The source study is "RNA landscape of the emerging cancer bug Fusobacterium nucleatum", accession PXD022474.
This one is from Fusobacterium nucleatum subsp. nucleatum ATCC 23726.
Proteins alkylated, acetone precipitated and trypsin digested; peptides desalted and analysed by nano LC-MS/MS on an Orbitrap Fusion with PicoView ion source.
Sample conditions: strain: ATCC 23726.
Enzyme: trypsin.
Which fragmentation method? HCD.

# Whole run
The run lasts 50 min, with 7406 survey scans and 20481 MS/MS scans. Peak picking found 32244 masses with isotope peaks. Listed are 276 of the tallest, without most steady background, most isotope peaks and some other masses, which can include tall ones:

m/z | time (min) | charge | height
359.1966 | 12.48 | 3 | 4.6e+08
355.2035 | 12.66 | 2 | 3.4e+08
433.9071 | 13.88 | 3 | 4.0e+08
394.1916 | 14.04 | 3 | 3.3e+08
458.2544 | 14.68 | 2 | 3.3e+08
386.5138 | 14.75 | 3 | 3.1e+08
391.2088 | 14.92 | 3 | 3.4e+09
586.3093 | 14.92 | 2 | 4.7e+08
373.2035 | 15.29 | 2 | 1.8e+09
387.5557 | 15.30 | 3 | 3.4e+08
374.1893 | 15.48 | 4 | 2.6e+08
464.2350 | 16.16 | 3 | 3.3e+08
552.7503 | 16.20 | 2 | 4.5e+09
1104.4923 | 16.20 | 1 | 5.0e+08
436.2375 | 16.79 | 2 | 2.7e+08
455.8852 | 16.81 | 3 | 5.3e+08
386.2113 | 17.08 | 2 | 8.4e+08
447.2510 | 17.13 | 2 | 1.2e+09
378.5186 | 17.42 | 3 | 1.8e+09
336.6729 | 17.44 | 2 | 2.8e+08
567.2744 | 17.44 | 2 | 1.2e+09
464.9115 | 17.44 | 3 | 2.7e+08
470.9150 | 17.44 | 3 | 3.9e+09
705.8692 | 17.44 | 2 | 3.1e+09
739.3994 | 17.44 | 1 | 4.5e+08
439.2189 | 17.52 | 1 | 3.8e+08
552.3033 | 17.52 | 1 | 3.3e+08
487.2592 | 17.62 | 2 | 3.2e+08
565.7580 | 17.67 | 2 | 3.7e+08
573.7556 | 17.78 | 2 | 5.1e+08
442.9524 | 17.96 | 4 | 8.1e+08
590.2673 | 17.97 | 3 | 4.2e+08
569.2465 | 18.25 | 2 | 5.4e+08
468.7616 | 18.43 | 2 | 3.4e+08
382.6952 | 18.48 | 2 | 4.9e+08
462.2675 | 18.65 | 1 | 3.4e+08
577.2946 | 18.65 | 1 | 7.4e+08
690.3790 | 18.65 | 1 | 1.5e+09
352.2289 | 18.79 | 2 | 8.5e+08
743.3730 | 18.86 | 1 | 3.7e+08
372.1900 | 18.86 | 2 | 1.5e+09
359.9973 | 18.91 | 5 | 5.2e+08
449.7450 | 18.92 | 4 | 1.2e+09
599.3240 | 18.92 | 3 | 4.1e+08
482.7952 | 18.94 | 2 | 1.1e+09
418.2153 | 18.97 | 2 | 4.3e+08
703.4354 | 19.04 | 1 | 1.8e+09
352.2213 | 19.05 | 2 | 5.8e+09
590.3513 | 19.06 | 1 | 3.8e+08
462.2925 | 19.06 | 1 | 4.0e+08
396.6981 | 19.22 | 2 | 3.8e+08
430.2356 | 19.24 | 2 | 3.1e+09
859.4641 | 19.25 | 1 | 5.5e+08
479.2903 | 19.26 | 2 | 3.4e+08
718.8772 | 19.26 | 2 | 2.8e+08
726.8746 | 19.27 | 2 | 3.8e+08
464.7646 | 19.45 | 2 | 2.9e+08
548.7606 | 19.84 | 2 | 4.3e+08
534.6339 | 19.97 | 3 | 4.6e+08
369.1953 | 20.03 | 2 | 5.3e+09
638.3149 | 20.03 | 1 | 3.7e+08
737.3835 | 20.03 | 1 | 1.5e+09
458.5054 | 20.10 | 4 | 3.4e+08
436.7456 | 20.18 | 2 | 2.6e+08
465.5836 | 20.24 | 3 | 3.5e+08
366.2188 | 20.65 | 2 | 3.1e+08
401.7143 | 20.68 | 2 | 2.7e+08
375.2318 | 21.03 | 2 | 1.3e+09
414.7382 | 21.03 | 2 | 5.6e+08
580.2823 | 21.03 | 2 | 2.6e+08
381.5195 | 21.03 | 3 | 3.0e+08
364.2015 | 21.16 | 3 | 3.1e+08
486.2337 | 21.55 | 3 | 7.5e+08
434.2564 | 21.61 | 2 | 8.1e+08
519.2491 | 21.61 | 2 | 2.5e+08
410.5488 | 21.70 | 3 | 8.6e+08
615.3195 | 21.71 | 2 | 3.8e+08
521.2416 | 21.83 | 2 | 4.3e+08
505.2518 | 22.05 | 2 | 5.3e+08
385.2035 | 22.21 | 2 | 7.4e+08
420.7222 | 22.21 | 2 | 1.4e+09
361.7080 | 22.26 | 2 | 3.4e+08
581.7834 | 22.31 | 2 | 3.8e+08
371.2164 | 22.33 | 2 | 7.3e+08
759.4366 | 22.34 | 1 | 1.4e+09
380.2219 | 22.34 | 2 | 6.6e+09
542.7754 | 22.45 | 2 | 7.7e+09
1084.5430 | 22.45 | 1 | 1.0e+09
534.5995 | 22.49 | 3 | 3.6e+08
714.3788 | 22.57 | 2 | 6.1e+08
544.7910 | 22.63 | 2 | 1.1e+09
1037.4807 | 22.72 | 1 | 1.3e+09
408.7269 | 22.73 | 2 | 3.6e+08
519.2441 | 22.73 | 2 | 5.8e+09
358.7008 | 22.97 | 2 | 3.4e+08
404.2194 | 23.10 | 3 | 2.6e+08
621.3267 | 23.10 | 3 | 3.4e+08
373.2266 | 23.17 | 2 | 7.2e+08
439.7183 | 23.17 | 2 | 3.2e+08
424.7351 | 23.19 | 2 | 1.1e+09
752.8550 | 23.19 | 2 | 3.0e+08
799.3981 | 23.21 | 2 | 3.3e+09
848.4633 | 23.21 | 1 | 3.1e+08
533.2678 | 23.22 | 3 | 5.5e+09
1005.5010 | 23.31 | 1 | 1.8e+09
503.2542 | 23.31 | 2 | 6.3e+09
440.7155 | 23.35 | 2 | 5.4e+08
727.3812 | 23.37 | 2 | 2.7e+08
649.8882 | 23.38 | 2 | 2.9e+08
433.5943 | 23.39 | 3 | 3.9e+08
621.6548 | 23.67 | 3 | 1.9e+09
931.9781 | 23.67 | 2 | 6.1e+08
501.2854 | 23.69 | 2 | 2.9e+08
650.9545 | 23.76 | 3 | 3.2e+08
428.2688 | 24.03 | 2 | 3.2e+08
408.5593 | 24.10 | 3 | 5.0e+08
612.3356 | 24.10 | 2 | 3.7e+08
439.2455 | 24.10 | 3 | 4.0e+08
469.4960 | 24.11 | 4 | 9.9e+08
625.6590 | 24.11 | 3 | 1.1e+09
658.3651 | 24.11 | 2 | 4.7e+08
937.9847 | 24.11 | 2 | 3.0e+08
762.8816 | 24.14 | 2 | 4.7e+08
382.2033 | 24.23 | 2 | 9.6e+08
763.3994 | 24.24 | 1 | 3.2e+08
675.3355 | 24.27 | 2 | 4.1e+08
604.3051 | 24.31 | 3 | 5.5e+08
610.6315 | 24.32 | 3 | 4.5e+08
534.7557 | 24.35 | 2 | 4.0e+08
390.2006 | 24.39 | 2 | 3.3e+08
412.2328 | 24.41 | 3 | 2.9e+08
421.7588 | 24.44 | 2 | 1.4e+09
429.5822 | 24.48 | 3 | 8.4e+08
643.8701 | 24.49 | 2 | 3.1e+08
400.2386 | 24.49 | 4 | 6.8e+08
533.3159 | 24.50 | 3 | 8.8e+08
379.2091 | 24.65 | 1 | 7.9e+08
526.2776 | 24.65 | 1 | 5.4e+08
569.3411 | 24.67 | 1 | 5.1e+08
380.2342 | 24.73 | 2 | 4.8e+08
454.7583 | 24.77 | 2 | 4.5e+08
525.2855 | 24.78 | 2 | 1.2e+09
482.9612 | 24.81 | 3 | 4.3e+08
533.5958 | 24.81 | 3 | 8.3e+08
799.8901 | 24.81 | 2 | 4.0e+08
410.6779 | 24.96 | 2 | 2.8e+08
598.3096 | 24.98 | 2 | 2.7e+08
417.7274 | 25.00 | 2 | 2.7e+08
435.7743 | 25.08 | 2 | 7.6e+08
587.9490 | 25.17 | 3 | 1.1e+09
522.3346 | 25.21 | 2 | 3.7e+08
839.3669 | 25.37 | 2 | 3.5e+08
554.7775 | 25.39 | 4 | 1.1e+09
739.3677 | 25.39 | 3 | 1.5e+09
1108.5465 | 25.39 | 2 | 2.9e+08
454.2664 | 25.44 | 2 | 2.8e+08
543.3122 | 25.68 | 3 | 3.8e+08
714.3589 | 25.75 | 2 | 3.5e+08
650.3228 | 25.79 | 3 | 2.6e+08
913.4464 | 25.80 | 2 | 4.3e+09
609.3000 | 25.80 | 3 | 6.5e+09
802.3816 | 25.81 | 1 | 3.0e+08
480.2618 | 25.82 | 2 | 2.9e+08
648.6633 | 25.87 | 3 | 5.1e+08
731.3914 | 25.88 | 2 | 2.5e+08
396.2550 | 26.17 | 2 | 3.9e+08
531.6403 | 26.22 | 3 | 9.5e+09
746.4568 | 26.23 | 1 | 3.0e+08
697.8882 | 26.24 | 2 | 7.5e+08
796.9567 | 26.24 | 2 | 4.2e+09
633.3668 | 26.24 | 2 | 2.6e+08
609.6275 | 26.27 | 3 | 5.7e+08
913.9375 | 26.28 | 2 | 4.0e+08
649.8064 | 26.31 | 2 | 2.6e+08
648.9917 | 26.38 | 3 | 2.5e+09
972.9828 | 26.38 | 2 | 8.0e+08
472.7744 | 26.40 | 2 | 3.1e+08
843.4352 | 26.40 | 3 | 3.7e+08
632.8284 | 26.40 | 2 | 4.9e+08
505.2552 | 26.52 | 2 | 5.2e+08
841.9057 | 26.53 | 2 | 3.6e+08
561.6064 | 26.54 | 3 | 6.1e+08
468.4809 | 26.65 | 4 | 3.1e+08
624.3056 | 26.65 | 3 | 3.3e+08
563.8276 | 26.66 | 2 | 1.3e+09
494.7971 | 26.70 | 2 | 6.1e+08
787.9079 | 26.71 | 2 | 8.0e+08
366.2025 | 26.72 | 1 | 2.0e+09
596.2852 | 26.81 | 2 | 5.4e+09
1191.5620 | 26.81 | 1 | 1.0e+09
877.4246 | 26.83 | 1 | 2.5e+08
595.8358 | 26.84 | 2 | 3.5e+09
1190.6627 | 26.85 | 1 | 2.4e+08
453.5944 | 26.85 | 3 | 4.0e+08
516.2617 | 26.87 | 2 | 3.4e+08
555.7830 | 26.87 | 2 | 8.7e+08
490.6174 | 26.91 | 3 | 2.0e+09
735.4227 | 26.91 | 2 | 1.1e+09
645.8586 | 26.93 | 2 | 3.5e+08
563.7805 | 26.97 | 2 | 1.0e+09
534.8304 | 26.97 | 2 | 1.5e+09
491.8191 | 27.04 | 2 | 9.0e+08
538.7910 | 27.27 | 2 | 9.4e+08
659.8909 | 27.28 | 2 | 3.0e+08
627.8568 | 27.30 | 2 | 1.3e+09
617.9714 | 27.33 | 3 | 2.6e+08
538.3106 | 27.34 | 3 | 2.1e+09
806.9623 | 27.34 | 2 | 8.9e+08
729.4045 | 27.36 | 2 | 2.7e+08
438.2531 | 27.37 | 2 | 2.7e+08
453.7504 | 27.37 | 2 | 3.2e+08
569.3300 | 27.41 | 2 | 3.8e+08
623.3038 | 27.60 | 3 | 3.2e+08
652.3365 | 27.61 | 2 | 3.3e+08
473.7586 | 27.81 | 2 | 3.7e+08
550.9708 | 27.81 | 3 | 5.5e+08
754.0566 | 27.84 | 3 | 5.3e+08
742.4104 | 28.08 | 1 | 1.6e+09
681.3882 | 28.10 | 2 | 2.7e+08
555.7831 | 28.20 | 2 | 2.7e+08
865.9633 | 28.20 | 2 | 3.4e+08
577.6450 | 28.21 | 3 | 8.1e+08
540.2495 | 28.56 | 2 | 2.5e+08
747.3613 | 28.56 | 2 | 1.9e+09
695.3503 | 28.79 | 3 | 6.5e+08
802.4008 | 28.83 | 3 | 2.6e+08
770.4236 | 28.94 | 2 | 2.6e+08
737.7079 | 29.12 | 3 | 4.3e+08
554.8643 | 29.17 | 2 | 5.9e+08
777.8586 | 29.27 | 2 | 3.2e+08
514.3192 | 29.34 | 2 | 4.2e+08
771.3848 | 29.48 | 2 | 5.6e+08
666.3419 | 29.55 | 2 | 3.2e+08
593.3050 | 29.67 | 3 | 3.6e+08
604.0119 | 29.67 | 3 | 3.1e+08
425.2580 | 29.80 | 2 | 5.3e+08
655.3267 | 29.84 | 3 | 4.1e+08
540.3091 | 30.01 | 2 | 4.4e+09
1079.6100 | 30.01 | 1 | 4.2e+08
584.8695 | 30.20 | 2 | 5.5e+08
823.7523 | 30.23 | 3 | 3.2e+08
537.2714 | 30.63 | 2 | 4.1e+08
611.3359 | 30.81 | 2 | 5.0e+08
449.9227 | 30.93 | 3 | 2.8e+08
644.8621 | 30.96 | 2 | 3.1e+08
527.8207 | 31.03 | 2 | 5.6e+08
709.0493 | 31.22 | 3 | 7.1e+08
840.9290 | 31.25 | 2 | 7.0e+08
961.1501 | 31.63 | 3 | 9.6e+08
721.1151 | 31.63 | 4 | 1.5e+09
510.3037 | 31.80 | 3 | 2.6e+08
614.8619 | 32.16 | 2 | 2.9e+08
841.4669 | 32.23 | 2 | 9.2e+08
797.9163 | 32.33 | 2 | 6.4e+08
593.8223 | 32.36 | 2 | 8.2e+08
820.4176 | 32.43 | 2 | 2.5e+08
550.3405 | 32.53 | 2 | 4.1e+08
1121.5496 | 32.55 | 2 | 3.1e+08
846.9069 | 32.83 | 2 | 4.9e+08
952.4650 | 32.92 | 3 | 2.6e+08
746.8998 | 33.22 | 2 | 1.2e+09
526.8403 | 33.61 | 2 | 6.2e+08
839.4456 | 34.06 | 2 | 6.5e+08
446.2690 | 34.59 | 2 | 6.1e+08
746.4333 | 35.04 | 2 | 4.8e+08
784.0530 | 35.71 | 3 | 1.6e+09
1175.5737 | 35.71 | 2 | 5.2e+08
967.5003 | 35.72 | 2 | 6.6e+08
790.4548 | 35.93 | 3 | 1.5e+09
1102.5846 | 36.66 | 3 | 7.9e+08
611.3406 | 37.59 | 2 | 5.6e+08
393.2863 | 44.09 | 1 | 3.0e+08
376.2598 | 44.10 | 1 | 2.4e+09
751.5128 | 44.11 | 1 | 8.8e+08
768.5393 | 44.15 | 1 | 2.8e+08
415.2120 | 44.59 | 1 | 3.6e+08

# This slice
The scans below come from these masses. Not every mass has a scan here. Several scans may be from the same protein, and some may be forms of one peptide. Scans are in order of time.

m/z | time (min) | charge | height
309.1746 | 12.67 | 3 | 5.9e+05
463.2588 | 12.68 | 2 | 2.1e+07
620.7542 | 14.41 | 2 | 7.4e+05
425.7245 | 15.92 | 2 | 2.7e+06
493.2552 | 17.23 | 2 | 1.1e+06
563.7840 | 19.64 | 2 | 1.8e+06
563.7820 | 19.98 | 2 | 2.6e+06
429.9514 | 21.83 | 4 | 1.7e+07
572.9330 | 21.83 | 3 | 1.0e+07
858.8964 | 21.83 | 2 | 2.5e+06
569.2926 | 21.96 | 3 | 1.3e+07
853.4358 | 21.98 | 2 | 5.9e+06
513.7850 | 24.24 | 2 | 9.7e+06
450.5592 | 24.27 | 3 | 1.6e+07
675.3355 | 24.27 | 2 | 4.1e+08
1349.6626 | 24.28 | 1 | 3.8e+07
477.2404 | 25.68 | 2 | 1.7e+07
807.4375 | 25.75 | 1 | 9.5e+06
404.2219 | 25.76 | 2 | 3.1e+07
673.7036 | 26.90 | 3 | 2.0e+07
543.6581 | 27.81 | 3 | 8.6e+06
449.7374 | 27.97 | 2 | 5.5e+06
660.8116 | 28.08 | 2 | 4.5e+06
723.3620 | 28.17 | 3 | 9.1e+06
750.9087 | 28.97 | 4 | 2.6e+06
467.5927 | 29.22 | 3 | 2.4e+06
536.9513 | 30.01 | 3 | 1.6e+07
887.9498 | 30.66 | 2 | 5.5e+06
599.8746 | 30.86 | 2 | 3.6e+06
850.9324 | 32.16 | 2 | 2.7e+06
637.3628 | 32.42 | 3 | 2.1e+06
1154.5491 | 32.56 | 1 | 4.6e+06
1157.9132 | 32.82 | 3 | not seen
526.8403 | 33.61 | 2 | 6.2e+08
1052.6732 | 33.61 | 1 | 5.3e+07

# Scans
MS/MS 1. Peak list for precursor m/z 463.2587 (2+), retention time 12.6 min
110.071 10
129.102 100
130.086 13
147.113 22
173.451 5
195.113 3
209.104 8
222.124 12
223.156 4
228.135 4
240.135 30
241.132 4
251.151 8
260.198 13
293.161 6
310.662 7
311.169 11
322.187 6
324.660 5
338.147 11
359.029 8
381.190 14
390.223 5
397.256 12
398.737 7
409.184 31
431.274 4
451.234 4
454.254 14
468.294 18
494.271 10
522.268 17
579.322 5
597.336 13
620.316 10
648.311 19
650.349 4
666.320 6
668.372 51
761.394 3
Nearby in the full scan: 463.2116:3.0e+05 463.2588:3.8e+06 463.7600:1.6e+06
Leading candidate: EKAEAHIK (99%)
Protein: Glyceraldehyde-3-phosphate dehydrogenase (gap, D5RAR0)
Labelled peaks:
- 129.102: y1-H2O
- 668.372: y6
- 409.184: internal AEAH
- 240.135: b2-H2O
- 147.113: y1
- 648.311: b6-H2O
- 468.294: y4
- 454.254: precursor-H2O²⁺
- 130.086: y1-NH3
- 597.336: y5
- 260.198: y2
- 397.256: y3
- 311.169: b3-H2O
- 338.147: internal EAH
- 110.071: immonium H
- 251.151: internal HI
- 209.104: internal AH
- 398.737: y7²⁺
- 322.187: internal AHI
- 666.320: b6
- 324.660: b6-H2O²⁺
- 390.223: y7-NH3²⁺
- 579.322: y5-H2O
- 223.156: internal HI-CO
- 761.394: b7-H2O

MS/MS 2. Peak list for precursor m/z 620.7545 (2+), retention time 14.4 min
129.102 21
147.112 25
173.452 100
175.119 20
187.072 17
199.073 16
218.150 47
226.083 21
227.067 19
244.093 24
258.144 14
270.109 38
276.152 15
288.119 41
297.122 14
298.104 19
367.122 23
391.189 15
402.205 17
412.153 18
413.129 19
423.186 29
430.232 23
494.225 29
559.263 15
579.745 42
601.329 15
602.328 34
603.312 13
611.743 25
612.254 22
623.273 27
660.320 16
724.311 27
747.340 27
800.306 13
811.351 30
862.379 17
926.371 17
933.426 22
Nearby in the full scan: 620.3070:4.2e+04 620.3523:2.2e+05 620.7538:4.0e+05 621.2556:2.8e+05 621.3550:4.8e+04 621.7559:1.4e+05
Leading candidate: QDADSTEAM(ox)EK (99%)
Protein: ABC transporter, solute-binding protein (potD, D5RAM6)
Labelled peaks:
- 811.351: y7
- 494.225: y4
- 423.186: y3
- 623.273: y5
- 724.311: y6
- 611.743: precursor-H2O²⁺
- 147.112: y1
- 244.093: b2
- 226.083: b2-H2O
- 129.102: y1-H2O
- 227.067: b2-NH3
- 298.104: b3-NH3
- 413.129: b4-NH3
- 412.153: b4-H2O
- 926.371: y8
- 862.379: y8-CH4SO
- 660.320: y6-CH4SO
- 276.152: y2
- 297.122: b3-H2O
- 258.144: y2-H2O
- 800.306: b8-H2O

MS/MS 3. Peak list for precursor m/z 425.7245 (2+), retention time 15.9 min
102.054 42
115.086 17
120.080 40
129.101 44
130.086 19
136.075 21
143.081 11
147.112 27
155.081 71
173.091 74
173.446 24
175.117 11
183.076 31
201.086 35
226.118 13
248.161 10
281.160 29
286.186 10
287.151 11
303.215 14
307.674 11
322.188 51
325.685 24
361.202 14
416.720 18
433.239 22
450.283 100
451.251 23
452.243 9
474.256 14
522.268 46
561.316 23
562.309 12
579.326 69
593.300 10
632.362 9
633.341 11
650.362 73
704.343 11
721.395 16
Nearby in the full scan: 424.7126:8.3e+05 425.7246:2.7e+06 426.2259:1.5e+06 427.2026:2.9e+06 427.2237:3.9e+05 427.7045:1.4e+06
Leading candidate: EAAEFRK (99%)
Protein: Small ribosomal subunit protein uS2 (rpsB, Q8RIH7)
Labelled peaks:
- 450.283: y3
- 173.091: a2
- 650.362: y5
- 579.326: y4
- 129.101: y1-H2O
- 102.054: a1
- 120.080: immonium F
- 201.086: b2
- 183.076: b2-H2O
- 281.160: y4-H2O²⁺
- 147.112: y1
- 325.685: y5²⁺
- 561.316: y4-H2O
- 130.086: y1-NH3
- 416.720: precursor-H2O²⁺
- 115.086: internal AA-CO
- 721.395: y6
- 303.215: y2
- 361.202: y6²⁺
- 562.309: y4-NH3
- 633.341: y5-NH3
- 143.081: internal AA
- 704.343: b6
- 286.186: y2-NH3
- 632.362: y5-H2O

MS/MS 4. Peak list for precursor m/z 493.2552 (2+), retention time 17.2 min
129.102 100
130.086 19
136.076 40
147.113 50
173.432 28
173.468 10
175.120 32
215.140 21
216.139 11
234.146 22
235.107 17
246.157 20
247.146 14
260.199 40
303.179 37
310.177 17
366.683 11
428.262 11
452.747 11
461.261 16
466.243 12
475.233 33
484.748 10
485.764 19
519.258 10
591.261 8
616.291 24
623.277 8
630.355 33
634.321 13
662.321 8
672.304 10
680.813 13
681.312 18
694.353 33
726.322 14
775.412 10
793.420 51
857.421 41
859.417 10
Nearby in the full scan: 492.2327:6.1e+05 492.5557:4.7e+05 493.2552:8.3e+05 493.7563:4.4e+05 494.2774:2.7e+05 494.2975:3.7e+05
Leading candidate: KYGTM(ox)ELK (98%)
Protein: Glutathione hydrolase proenzyme (ggt, D5REB7)
Labelled peaks:
- 129.102: y1-H2O
- 793.420: y7-CH4SO
- 147.113: y1
- 857.421: y7
- 260.199: y2
- 136.076: immonium Y
- 630.355: y6-CH4SO
- 694.353: y6
- 130.086: y1-NH3
- 461.261: precursor-CH4SO²⁺
- 726.322: b6
- 519.258: y4-NH3
- 484.748: precursor-NH3²⁺
- 775.412: b7-CH4SO
- 662.321: b6-CH4SO

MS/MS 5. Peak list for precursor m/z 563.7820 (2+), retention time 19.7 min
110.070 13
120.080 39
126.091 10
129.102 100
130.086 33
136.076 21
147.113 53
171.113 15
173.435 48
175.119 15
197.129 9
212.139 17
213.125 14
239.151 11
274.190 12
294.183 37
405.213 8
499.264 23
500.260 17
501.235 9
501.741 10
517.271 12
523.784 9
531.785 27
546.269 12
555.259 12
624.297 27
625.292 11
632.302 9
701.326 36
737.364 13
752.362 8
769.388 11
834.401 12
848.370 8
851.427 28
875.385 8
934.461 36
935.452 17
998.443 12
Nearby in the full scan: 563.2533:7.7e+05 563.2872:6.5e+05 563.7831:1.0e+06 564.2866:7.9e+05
Leading candidate: KM(ox)NLSNEFK (90%)
Protein: Glutathione hydrolase proenzyme (ggt, D5REB7)
Labelled peaks:
- 129.102: y1-H2O
- 147.113: y1
- 120.080: immonium F
- 294.183: y2
- 934.461: y8-CH4SO
- 130.086: y1-NH3
- 851.427: y7
- 624.297: y5
- 531.785: precursor-CH4SO²⁺
- 212.139: b2-CH4SO
- 834.401: y7-NH3
- 555.259: precursor-NH3²⁺
- 998.443: y8
- 769.388: b7-CH4SO
- 405.213: y3-H2O

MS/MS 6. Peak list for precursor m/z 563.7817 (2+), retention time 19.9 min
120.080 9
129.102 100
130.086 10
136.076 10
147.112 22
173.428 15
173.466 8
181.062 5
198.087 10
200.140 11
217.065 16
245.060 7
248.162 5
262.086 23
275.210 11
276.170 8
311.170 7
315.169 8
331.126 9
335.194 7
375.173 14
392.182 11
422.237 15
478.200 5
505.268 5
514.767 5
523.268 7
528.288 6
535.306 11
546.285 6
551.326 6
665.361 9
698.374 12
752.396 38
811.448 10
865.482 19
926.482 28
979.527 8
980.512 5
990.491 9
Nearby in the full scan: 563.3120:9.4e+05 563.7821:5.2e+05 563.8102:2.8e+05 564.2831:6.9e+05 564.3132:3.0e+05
Leading candidate: M(ox)NLSNEFKK (99%)
Protein: Glutathione hydrolase proenzyme (ggt, D5REB7)
Labelled peaks:
- 129.102: y1-H2O
- 752.396: y6
- 262.086: b2
- 147.112: y1
- 865.482: y7
- 375.173: b3
- 275.210: y2
- 130.086: y1-NH3
- 198.087: b2-CH4SO
- 331.126: internal SNE
- 665.361: y5
- 120.080: immonium F
- 979.527: y8
- 315.169: internal NLS
- 311.170: b3-CH4SO
- 245.060: b2-NH3
- 551.326: y4

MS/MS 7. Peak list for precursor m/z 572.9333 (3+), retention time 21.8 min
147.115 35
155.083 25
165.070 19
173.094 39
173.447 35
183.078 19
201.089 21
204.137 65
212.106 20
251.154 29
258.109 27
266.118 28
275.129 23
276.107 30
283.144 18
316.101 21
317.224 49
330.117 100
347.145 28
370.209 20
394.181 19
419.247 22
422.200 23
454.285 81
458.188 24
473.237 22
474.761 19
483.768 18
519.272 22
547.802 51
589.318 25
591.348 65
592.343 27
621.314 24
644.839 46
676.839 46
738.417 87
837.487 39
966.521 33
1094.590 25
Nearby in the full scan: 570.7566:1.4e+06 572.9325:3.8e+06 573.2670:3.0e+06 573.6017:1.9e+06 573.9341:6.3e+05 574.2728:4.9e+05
Leading candidate: EAM(ox)QM(ox)GAEVFHHLGK (99%)
Protein: Enolase (eno, Q8RI55)
Labelled peaks:
- 330.117: b3-H2O
- 738.417: y6
- 454.285: y4
- 591.348: y5
- 204.137: y2
- 547.802: y10²⁺
- 317.224: y3
- 676.839: y12-NH3²⁺
- 837.487: y7
- 173.094: a2
- 147.115: y1
- 966.521: y8
- 276.107: internal M(ox)Q
- 251.154: internal HL
- 347.145: internal AM(ox)Q
- 589.318: y11-CH4SO²⁺
- 1094.590: y10
- 621.314: y11²⁺
- 422.200: internal FHH
- 275.129: internal HH
- 419.247: y7²⁺
- 201.089: b2
- 183.078: b2-H2O
- 474.761: y8-H2O²⁺
- 483.768: y8²⁺

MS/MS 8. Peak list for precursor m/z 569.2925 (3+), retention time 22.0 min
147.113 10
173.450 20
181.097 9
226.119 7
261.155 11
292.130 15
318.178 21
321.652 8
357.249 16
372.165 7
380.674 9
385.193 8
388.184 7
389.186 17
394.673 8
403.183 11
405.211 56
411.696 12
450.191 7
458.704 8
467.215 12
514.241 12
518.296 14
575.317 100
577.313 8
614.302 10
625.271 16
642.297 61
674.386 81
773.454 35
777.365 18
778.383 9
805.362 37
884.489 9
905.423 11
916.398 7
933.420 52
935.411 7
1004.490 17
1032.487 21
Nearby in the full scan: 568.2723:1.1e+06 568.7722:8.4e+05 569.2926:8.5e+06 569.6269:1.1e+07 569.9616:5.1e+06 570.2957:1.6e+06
Leading candidate: NNREQYQVVGISGNK (99%)
Protein: 1-deoxy-D-xylulose 5-phosphate reductoisomerase (dxr, Q8R622)
Labelled peaks:
- 575.317: y6
- 674.386: y7
- 642.297: b5
- 405.211: y4
- 933.420: b7
- 805.362: b6
- 773.454: y8
- 1032.487: b8
- 318.178: y3
- 777.365: a6
- 1004.490: a8
- 625.271: b5-NH3
- 292.130: internal QY
- 518.296: y5
- 467.215: b7²⁺
- 514.241: b4
- 261.155: y2
- 905.423: a7
- 403.183: b6²⁺
- 147.113: y1
- 614.302: a5
- 884.489: y9-NH3
- 458.704: b7-NH3²⁺
- 385.193: b3
- 321.652: b5²⁺
- 394.673: b6-NH3²⁺
- 916.398: b7-NH3
- 388.184: y4-NH3

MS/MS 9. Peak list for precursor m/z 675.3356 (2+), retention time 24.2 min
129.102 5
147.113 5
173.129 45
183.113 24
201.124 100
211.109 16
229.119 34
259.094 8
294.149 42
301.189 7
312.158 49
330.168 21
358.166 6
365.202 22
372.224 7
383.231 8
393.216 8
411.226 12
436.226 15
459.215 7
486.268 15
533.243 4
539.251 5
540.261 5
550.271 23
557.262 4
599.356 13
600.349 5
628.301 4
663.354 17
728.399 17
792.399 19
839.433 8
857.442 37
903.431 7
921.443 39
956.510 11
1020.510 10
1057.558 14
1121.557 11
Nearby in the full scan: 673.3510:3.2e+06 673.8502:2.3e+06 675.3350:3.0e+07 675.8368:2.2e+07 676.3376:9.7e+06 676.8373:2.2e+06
Leading candidate: EVTVEEINAAM(ox)K (99%)
Protein: Glyceraldehyde-3-phosphate dehydrogenase (gap, D5RAR0)
Labelled peaks:
- 201.124: a2
- 312.158: b3-H2O
- 294.149: y2
- 921.443: y8
- 857.442: y8-CH4SO
- 229.119: b2
- 550.271: y5
- 330.168: b3
- 792.399: y7
- 663.354: y6
- 728.399: y7-CH4SO
- 211.109: b2-H2O
- 436.226: y4
- 486.268: y5-CH4SO
- 1057.558: y10-CH4SO
- 599.356: y6-CH4SO
- 411.226: b4-H2O
- 956.510: y9-CH4SO
- 1121.557: y10
- 1020.510: y9
- 259.094: internal EE
- 903.431: y8-H2O
- 372.224: y4-CH4SO
- 459.215: internal TVEE
- 301.189: y3-CH4SO
- 358.166: internal VEE
- 147.113: y1
- 129.102: y1-H2O
- 533.243: y5-NH3

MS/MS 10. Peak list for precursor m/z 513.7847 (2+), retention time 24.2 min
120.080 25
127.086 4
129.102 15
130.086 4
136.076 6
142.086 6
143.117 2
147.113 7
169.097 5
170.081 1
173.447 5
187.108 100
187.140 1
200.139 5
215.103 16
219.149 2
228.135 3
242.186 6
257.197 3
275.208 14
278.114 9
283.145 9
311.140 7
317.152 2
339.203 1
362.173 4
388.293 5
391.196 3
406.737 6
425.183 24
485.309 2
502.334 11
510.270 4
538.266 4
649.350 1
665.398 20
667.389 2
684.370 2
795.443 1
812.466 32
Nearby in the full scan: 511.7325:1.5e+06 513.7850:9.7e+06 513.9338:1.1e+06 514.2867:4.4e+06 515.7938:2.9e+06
Leading candidate: DVFYNIKK (99%)
Protein: Enolase (eno, Q8RI55)
Labelled peaks:
- 187.108: a2
- 812.466: y6
- 120.080: immonium F
- 425.183: internal FYN
- 665.398: y5
- 215.103: b2
- 129.102: y1-H2O
- 275.208: y2
- 502.334: y4
- 278.114: internal YN
- 283.145: internal FY-CO
- 311.140: internal FY
- 147.113: y1
- 136.076: immonium Y
- 242.186: internal IK
- 406.737: y6²⁺
- 200.139: internal NI-CO
- 388.293: y3
- 538.266: internal FYNI
- 130.086: y1-NH3
- 362.173: b3
- 228.135: internal NI
- 257.197: y2-H2O
- 391.196: internal YNI
- 485.309: y4-NH3
- 795.443: y6-NH3

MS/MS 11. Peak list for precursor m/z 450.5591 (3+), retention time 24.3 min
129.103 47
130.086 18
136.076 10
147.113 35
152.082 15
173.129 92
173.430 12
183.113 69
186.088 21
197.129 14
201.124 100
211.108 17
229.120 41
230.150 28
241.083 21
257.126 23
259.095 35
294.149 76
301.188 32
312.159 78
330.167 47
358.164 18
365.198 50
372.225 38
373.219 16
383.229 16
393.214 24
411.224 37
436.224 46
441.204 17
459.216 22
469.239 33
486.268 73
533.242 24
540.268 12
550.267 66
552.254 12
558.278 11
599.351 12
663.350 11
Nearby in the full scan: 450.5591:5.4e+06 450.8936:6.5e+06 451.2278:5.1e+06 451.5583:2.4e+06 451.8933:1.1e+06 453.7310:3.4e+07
Same neutral mass as scan 9, in a different charge state and at about the same time. The peaks in common include scan 9's b2, b3, y1, y2, y4, y5 and y6.
Leading candidate: EVTVEEINAAM(ox)K (99%)
Protein: Glyceraldehyde-3-phosphate dehydrogenase (gap, D5RAR0)
Labelled peaks:
- 201.124: a2
- 312.159: b3-H2O
- 294.149: y2
- 486.268: y5-CH4SO
- 550.267: y5
- 129.103: y1-H2O
- 330.167: b3
- 436.224: y4
- 229.120: b2
- 372.225: y4-CH4SO
- 411.224: b4-H2O
- 259.095: internal EE
- 147.113: y1
- 301.188: y3-CH4SO
- 230.150: y2-CH4SO
- 533.242: y5-NH3
- 257.126: internal NAA
- 241.083: internal EE-H2O
- 186.088: internal NA
- 358.164: internal VEE
- 130.086: y1-NH3
- 211.108: b2-H2O
- 540.268: b5-H2O
- 599.351: y6-CH4SO
- 558.278: b5
- 663.350: y6

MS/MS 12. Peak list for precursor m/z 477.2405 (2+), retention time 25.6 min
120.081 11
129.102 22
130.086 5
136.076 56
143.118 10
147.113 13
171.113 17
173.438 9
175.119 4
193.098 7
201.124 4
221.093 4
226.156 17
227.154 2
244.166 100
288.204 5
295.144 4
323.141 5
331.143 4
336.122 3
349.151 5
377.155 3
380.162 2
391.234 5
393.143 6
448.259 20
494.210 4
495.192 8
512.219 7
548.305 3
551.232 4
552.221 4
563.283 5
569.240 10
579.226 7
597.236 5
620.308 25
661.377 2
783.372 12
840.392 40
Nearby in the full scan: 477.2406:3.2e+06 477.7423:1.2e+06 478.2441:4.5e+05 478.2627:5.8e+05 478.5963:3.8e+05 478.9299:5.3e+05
Leading candidate: IGYGDGFPK (99%)
Protein: Putative alanine racemase (HMPREF0397_1525, D5RE90)
Labelled peaks:
- 244.166: y2
- 136.076: immonium Y
- 840.392: y8
- 620.308: y6
- 129.102: y1-H2O
- 448.259: y4
- 171.113: b2
- 226.156: y2-H2O
- 147.113: y1
- 783.372: y7
- 120.081: immonium F
- 143.118: a2
- 193.098: internal GY-CO
- 393.143: internal GYGD
- 563.283: y5
- 391.234: y3
- 130.086: y1-NH3
- 221.093: internal GY
- 336.122: internal YGD

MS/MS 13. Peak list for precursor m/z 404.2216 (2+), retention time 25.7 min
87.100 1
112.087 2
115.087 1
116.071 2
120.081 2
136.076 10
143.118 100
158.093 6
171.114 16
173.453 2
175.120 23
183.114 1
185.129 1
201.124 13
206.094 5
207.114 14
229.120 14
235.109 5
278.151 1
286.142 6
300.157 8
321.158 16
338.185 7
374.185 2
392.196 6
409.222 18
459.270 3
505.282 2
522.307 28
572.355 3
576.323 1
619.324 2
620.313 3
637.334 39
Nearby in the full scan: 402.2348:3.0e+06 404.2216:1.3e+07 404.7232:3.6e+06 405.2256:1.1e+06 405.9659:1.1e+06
Leading candidate: GIDLAYR (98%)
Protein: 1-deoxy-D-xylulose 5-phosphate reductoisomerase (dxr, Q8R622)
Labelled peaks:
- 143.118: a2
- 637.334: y5
- 522.307: y4
- 175.120: y1
- 409.222: y3
- 321.158: y2-NH3
- 171.114: b2
- 229.120: internal ID
- 207.114: internal AY-CO
- 201.124: internal ID-CO
- 136.076: immonium Y
- 300.157: internal DLA
- 338.185: y2
- 158.093: y1-NH3
- 286.142: b3
- 392.196: y3-NH3
- 235.109: internal AY
- 620.313: y5-NH3
- 619.324: y5-H2O
- 505.282: y4-NH3
- 112.087: immonium R-NH3
- 185.129: internal LA

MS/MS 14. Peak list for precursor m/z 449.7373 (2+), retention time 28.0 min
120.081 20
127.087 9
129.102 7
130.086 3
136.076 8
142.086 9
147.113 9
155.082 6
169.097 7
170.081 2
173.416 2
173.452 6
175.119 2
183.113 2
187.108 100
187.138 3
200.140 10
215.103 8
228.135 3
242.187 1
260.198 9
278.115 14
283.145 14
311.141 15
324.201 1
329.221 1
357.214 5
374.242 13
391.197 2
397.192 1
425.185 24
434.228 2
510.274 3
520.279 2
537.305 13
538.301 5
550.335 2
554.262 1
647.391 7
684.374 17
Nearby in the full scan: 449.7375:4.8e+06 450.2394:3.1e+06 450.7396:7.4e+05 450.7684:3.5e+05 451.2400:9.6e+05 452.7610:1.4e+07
Against scan 10, the neutral mass is about 128.09 Da lighter. The peaks in common include that scan's b2 and y1. Moved by the same mass: scan 10's y3 to 260.198 (y2 here), y4 to 374.242 (y3 here), y5 to 537.305 (y4 here), y6 to 684.374 (y5 here).
Leading candidate: DVFYNIK (98%)
Protein: Enolase (eno, Q8RI55)
Labelled peaks:
- 187.108: a2
- 425.185: internal FYN
- 120.081: immonium F
- 684.374: y5
- 311.141: internal FY
- 283.145: internal FY-CO
- 278.115: internal YN
- 537.305: y4
- 374.242: y3
- 200.140: internal NI-CO
- 147.113: y1
- 260.198: y2
- 136.076: immonium Y
- 215.103: b2
- 129.102: y1-H2O
- 357.214: y3-NH3
- 228.135: internal NI
- 130.086: y1-NH3
- 391.197: internal YNI
- 520.279: y4-NH3
- 242.187: y2-H2O

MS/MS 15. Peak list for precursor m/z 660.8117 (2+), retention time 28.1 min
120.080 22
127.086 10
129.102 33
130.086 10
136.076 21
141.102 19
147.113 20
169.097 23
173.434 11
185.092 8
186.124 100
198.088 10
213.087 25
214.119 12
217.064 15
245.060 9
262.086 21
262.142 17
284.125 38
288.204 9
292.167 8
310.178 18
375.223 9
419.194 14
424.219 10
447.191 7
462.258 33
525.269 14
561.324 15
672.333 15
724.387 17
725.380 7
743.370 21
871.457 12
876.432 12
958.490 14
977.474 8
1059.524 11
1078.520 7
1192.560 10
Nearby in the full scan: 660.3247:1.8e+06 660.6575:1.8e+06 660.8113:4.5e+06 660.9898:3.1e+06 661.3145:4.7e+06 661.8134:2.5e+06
Leading candidate: M(ox)NTSFYVSLDK (99%)
Protein: Putative alanine racemase (HMPREF0397_1525, D5RE90)
Labelled peaks:
- 129.102: y1-H2O
- 462.258: y4
- 120.080: immonium F
- 262.086: b2
- 136.076: immonium Y
- 147.113: y1
- 262.142: y2
- 724.387: y6
- 561.324: y5
- 958.490: y8
- 871.457: y7
- 198.088: b2-CH4SO
- 130.086: y1-NH3
- 245.060: b2-NH3
- 375.223: y3
Probable co-eluting peptide: NVPDAYKNTTGFFTNYK, charge 3, m/z 660.66; its peaks: b2 214.119, y2 310.178, y3 424.219, y4 525.269, y5 672.333, y8 977.474, y9 1078.520, y10 1192.560

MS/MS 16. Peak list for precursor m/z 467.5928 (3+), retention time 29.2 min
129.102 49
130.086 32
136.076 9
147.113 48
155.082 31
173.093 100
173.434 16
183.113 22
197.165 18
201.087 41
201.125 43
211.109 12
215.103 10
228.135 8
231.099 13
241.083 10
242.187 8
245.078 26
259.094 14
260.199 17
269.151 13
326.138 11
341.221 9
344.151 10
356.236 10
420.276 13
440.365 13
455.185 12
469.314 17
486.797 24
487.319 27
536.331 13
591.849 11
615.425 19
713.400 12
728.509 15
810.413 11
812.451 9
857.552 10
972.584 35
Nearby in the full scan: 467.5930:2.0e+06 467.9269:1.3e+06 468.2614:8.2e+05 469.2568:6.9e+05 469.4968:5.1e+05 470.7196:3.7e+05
Leading candidate: AEEVDELKNLIK (99%)
Protein: Putative alanine racemase (HMPREF0397_1525, D5RE90)
Labelled peaks:
- 173.093: a2
- 129.102: y1-H2O
- 147.113: y1
- 201.087: b2
- 972.584: y8
- 130.086: y1-NH3
- 487.319: y4
- 245.078: internal DE
- 486.797: y8²⁺
- 615.425: y5
- 260.199: y2
- 469.314: y4-H2O
- 728.509: y6
- 259.094: internal EE
- 536.331: y9²⁺
- 231.099: internal EE-CO
- 420.276: y7-H2O²⁺
- 326.138: internal EVD-H2O
- 591.849: y10-H2O²⁺
- 857.552: y7
- 215.103: internal VD
- 356.236: y6-NH3²⁺
- 241.083: internal EE-H2O
- 344.151: internal EVD
- 341.221: internal NLI
- 242.187: y2-H2O
- 228.135: internal NL

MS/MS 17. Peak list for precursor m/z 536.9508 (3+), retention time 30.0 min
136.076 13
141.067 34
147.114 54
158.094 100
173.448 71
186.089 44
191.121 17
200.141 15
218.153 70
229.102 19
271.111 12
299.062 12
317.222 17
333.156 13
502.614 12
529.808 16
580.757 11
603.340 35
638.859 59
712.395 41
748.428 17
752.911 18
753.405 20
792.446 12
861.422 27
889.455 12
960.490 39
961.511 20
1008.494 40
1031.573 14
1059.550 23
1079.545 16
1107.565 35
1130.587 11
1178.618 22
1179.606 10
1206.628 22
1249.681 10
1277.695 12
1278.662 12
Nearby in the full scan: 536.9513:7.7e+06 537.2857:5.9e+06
Leading candidate: NAFAFLRDEEVVAK (90%)
Protein: Large ribosomal subunit protein bL17 (rplQ, Q8RE45)
Labelled peaks:
- 158.094: a2
- 218.153: y2
- 638.859: y11²⁺
- 147.114: y1
- 186.089: b2
- 712.395: y12²⁺
- 603.340: y10²⁺
- 317.222: y3
- 529.808: y9²⁺
- 200.141: y2-H2O
- 333.156: b3

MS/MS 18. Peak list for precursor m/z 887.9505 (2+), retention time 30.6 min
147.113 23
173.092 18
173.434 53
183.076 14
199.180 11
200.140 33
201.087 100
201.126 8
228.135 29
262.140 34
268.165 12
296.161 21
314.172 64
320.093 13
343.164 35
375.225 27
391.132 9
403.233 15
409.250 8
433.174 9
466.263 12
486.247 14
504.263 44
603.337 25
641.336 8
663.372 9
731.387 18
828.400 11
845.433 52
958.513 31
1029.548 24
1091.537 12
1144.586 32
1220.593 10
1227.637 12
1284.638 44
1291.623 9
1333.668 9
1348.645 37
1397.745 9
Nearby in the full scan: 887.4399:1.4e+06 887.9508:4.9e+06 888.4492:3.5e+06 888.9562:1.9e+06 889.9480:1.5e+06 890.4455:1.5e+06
Leading candidate: EALLGM(ox)DALNQVEIDK (99%)
Protein: Enolase (eno, Q8RI55)
Labelled peaks:
- 201.087: b2
- 314.172: b3
- 845.433: y7
- 504.263: y4
- 1284.638: y12-CH4SO
- 1348.645: y12
- 262.140: y2
- 200.140: internal LN-CO
- 1144.586: y10
- 958.513: y8
- 228.135: internal LN
- 375.225: y3
- 603.337: y5
- 1029.548: y9
- 147.113: y1
- 296.161: b3-H2O
- 173.092: a2
- 731.387: y6
- 486.247: y4-H2O
- 183.076: b2-H2O
- 320.093: internal GM(ox)D
- 466.263: b5-H2O
- 828.400: y7-NH3
- 433.174: internal LGM(ox)D
- 1291.623: y11
- 409.250: b4-H2O

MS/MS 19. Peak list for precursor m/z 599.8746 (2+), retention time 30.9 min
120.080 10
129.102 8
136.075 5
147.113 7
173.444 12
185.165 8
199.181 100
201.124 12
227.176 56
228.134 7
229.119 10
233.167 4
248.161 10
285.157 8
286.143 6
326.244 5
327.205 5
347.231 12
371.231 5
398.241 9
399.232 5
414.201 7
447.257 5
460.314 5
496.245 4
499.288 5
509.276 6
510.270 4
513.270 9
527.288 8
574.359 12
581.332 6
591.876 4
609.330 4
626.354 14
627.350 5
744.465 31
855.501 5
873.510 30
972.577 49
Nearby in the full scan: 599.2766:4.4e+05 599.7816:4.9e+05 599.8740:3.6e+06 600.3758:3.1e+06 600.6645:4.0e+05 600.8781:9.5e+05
Leading candidate: IIVEGINIVTK (99%)
Protein: Large ribosomal subunit protein uL24 (rplX, Q8RIG6)
Labelled peaks:
- 199.181: a2
- 227.176: b2
- 972.577: y9
- 744.465: y7
- 873.510: y8
- 347.231: y3
- 574.359: y5
- 201.124: internal VT
- 248.161: y2
- 229.119: internal VE
- 398.241: internal GINI
- 285.157: internal GIN
- 129.102: y1-H2O
- 414.201: internal EGIN
- 147.113: y1
- 228.134: internal IN
- 286.143: internal VEG
- 460.314: y4
- 327.205: internal NIV
- 855.501: y8-H2O
- 326.244: b3

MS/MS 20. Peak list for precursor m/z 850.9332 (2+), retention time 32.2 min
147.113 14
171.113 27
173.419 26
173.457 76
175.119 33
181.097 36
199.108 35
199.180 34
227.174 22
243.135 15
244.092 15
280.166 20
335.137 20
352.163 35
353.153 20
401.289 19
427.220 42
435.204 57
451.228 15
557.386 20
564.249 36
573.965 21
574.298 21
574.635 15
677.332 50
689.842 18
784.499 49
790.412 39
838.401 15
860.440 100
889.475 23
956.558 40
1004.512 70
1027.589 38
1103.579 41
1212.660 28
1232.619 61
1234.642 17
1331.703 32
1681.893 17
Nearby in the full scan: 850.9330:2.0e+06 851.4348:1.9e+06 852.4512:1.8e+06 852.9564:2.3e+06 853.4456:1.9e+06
Leading candidate: GNPTVEVDVILEC(cam)GAK (99%)
Protein: Enolase (eno, Q8RI55)
Labelled peaks:
- 1004.512: y9
- 1232.619: y11
- 435.204: y4
- 677.332: y6
- 427.220: internal PTVE
- 1103.579: y10
- 790.412: y7
- 564.249: y5
- 352.163: b4-H2O
- 1331.703: y12
- 889.475: y8
- 451.228: b5-H2O
- 147.113: y1

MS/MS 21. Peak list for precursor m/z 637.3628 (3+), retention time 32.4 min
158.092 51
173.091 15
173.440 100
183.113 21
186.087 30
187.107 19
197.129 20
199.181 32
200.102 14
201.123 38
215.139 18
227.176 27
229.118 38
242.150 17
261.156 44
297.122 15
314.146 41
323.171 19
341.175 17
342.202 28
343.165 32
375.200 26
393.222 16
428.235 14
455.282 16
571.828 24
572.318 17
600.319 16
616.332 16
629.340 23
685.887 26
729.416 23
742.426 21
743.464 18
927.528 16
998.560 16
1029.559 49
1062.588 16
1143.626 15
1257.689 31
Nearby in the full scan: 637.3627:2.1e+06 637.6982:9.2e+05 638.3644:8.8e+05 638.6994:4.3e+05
Leading candidate: NAQLLIDIGDKLNIQNK (99%)
Protein: ABC transporter, solute-binding protein (potD, D5RAM6)
Labelled peaks:
- 158.092: a2
- 1029.559: y9
- 261.156: y2
- 314.146: b3
- 1257.689: y11
- 186.087: b2
- 342.202: internal LID
- 685.887: y12²⁺
- 571.828: y10²⁺
- 729.416: y6
- 629.340: y11²⁺
- 742.426: y13²⁺
- 455.282: internal LLID
- 616.332: y5
- 297.122: b3-NH3

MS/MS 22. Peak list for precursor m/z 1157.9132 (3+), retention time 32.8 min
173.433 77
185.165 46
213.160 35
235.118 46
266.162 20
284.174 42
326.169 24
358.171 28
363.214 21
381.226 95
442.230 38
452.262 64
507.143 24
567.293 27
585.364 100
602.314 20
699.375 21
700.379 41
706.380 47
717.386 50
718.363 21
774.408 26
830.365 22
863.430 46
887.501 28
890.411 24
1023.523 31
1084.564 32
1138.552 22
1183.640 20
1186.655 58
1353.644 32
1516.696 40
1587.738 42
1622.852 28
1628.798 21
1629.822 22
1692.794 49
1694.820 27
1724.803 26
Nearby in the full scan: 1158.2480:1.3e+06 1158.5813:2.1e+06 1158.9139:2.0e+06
Leading candidate: VLNDKFGIVEGLM(ox)TTIHAYTNDQNTLDAPHK (99%)
Protein: Glyceraldehyde-3-phosphate dehydrogenase (gap, D5RAR0)
Labelled peaks:
- 381.226: y3
- 452.262: y4
- 717.386: b6
- 185.165: a2
- 235.118: internal PH
- 284.174: y2
- 1587.738: y14
- 700.379: b6-NH3
- 1516.696: y13
- 442.230: b4
- 213.160: b2
- 1353.644: y12
- 1023.523: y9
- 887.501: b8
- 358.171: internal NDK
- 567.293: y5
- 1724.803: y15
- 774.408: b7
- 1138.552: y10
- 699.375: b6-H2O
- 363.214: y3-H2O
- 266.162: y2-H2O

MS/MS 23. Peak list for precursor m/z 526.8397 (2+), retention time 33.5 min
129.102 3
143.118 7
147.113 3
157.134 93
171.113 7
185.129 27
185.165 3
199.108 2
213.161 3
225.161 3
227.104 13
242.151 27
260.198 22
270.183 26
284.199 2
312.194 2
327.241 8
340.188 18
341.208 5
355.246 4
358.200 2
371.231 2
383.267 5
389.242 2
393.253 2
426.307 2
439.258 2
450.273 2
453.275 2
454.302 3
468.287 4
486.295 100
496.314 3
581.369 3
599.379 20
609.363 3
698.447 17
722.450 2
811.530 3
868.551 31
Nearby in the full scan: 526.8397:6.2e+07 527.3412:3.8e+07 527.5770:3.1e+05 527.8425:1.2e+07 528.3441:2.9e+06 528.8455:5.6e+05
Leading candidate: AIGLVIPELK (99%)
Protein: Glyceraldehyde-3-phosphate dehydrogenase (gap, D5RAR0)
Labelled peaks:
- 486.295: y4
- 157.134: a2
- 868.551: y8
- 242.151: b3
- 185.129: b2
- 270.183: internal GLV
- 260.198: y2
- 599.379: y5
- 340.188: internal IPE
- 698.447: y6
- 227.104: internal PE
- 143.118: internal IG-CO
- 171.113: internal IG
- 383.267: internal IGLV
- 468.287: y4-H2O
- 185.165: internal LV-CO
- 147.113: y1
- 811.530: y7
- 213.161: internal LV
- 581.369: y5-H2O
- 129.102: y1-H2O
- 454.302: b5
- 284.199: internal IGL
- 389.242: y3
- 371.231: y3-H2O
- 453.275: internal IPEL
- 426.307: a5
- 439.258: internal VIPE
- 199.108: internal PE-CO

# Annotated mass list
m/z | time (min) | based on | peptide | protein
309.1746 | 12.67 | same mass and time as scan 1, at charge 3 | EKAEAHIK | gap
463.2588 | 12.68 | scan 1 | EKAEAHIK | gap
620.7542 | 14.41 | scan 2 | QDADSTEAM(ox)EK | potD
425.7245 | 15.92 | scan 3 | EAAEFRK | rpsB
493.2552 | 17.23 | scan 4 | KYGTM(ox)ELK | ggt
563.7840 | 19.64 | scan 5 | KM(ox)NLSNEFK | ggt
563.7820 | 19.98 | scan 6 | M(ox)NLSNEFKK | ggt
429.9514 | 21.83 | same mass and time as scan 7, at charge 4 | EAM(ox)QM(ox)GAEVFHHLGK | eno
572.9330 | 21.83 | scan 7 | EAM(ox)QM(ox)GAEVFHHLGK | eno
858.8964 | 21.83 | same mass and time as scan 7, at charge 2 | EAM(ox)QM(ox)GAEVFHHLGK | eno
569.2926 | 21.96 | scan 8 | NNREQYQVVGISGNK | dxr
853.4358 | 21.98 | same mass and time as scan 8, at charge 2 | NNREQYQVVGISGNK | dxr
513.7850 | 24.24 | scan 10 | DVFYNIKK | eno
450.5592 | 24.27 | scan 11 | EVTVEEINAAM(ox)K | gap
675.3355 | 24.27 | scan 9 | EVTVEEINAAM(ox)K | gap
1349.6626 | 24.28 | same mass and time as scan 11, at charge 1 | EVTVEEINAAM(ox)K | gap
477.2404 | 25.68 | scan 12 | IGYGDGFPK | Putative alanine racemase (D5RE90)
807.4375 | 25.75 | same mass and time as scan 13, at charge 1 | GIDLAYR | dxr
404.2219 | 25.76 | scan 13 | GIDLAYR | dxr
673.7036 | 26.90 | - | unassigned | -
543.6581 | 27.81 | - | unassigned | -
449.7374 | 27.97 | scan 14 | DVFYNIK | eno
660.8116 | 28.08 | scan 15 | M(ox)NTSFYVSLDK | Putative alanine racemase (D5RE90)
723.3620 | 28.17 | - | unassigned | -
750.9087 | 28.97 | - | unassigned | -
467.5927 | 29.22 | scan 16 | AEEVDELKNLIK | Putative alanine racemase (D5RE90)
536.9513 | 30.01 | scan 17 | NAFAFLRDEEVVAK | rplQ
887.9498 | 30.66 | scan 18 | EALLGM(ox)DALNQVEIDK | eno
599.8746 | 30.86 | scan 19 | IIVEGINIVTK | rplX
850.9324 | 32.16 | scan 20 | GNPTVEVDVILEC(cam)GAK | eno
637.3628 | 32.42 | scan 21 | NAQLLIDIGDKLNIQNK | potD
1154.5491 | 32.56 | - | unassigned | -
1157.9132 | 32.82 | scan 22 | VLNDKFGIVEGLM(ox)TTIHAYTNDQNTLDAPHK | gap
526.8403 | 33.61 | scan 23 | AIGLVIPELK | gap
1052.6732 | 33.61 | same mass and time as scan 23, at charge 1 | AIGLVIPELK | gap

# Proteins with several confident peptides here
- Scans 1, 9, 11, 22 and 23: 4 peptides of Glyceraldehyde-3-phosphate dehydrogenase (gap, D5RAR0). These scans cover residues 104-111, 162-192, 216-225 and 252-263 of its 335 residues.
- Scans 2 and 21: 2 peptides of ABC transporter, solute-binding protein (potD, D5RAM6). These scans cover residues 181-191 and 317-333 of its 342 residues.
- Scans 4, 5 and 6: 3 peptides of Glutathione hydrolase proenzyme (ggt, D5REB7). These scans cover residues 135-142 and 174-183 of its 570 residues.
- Scans 7, 10, 14, 18 and 20: 5 peptides of Enolase (eno, Q8RI55). These scans cover residues 17-32, 77-92, 177-191 and 427-434 of its 434 residues.
- Scans 8 and 13: 2 peptides of 1-deoxy-D-xylulose 5-phosphate reductoisomerase (dxr, Q8R622). These scans cover residues 23-37 and 306-312 of its 387 residues.
- Scans 12, 15 and 16: 3 peptides of Putative alanine racemase (HMPREF0397_1525, D5RE90). These scans cover residues 1-11, 140-151 and 275-283 of its 359 residues.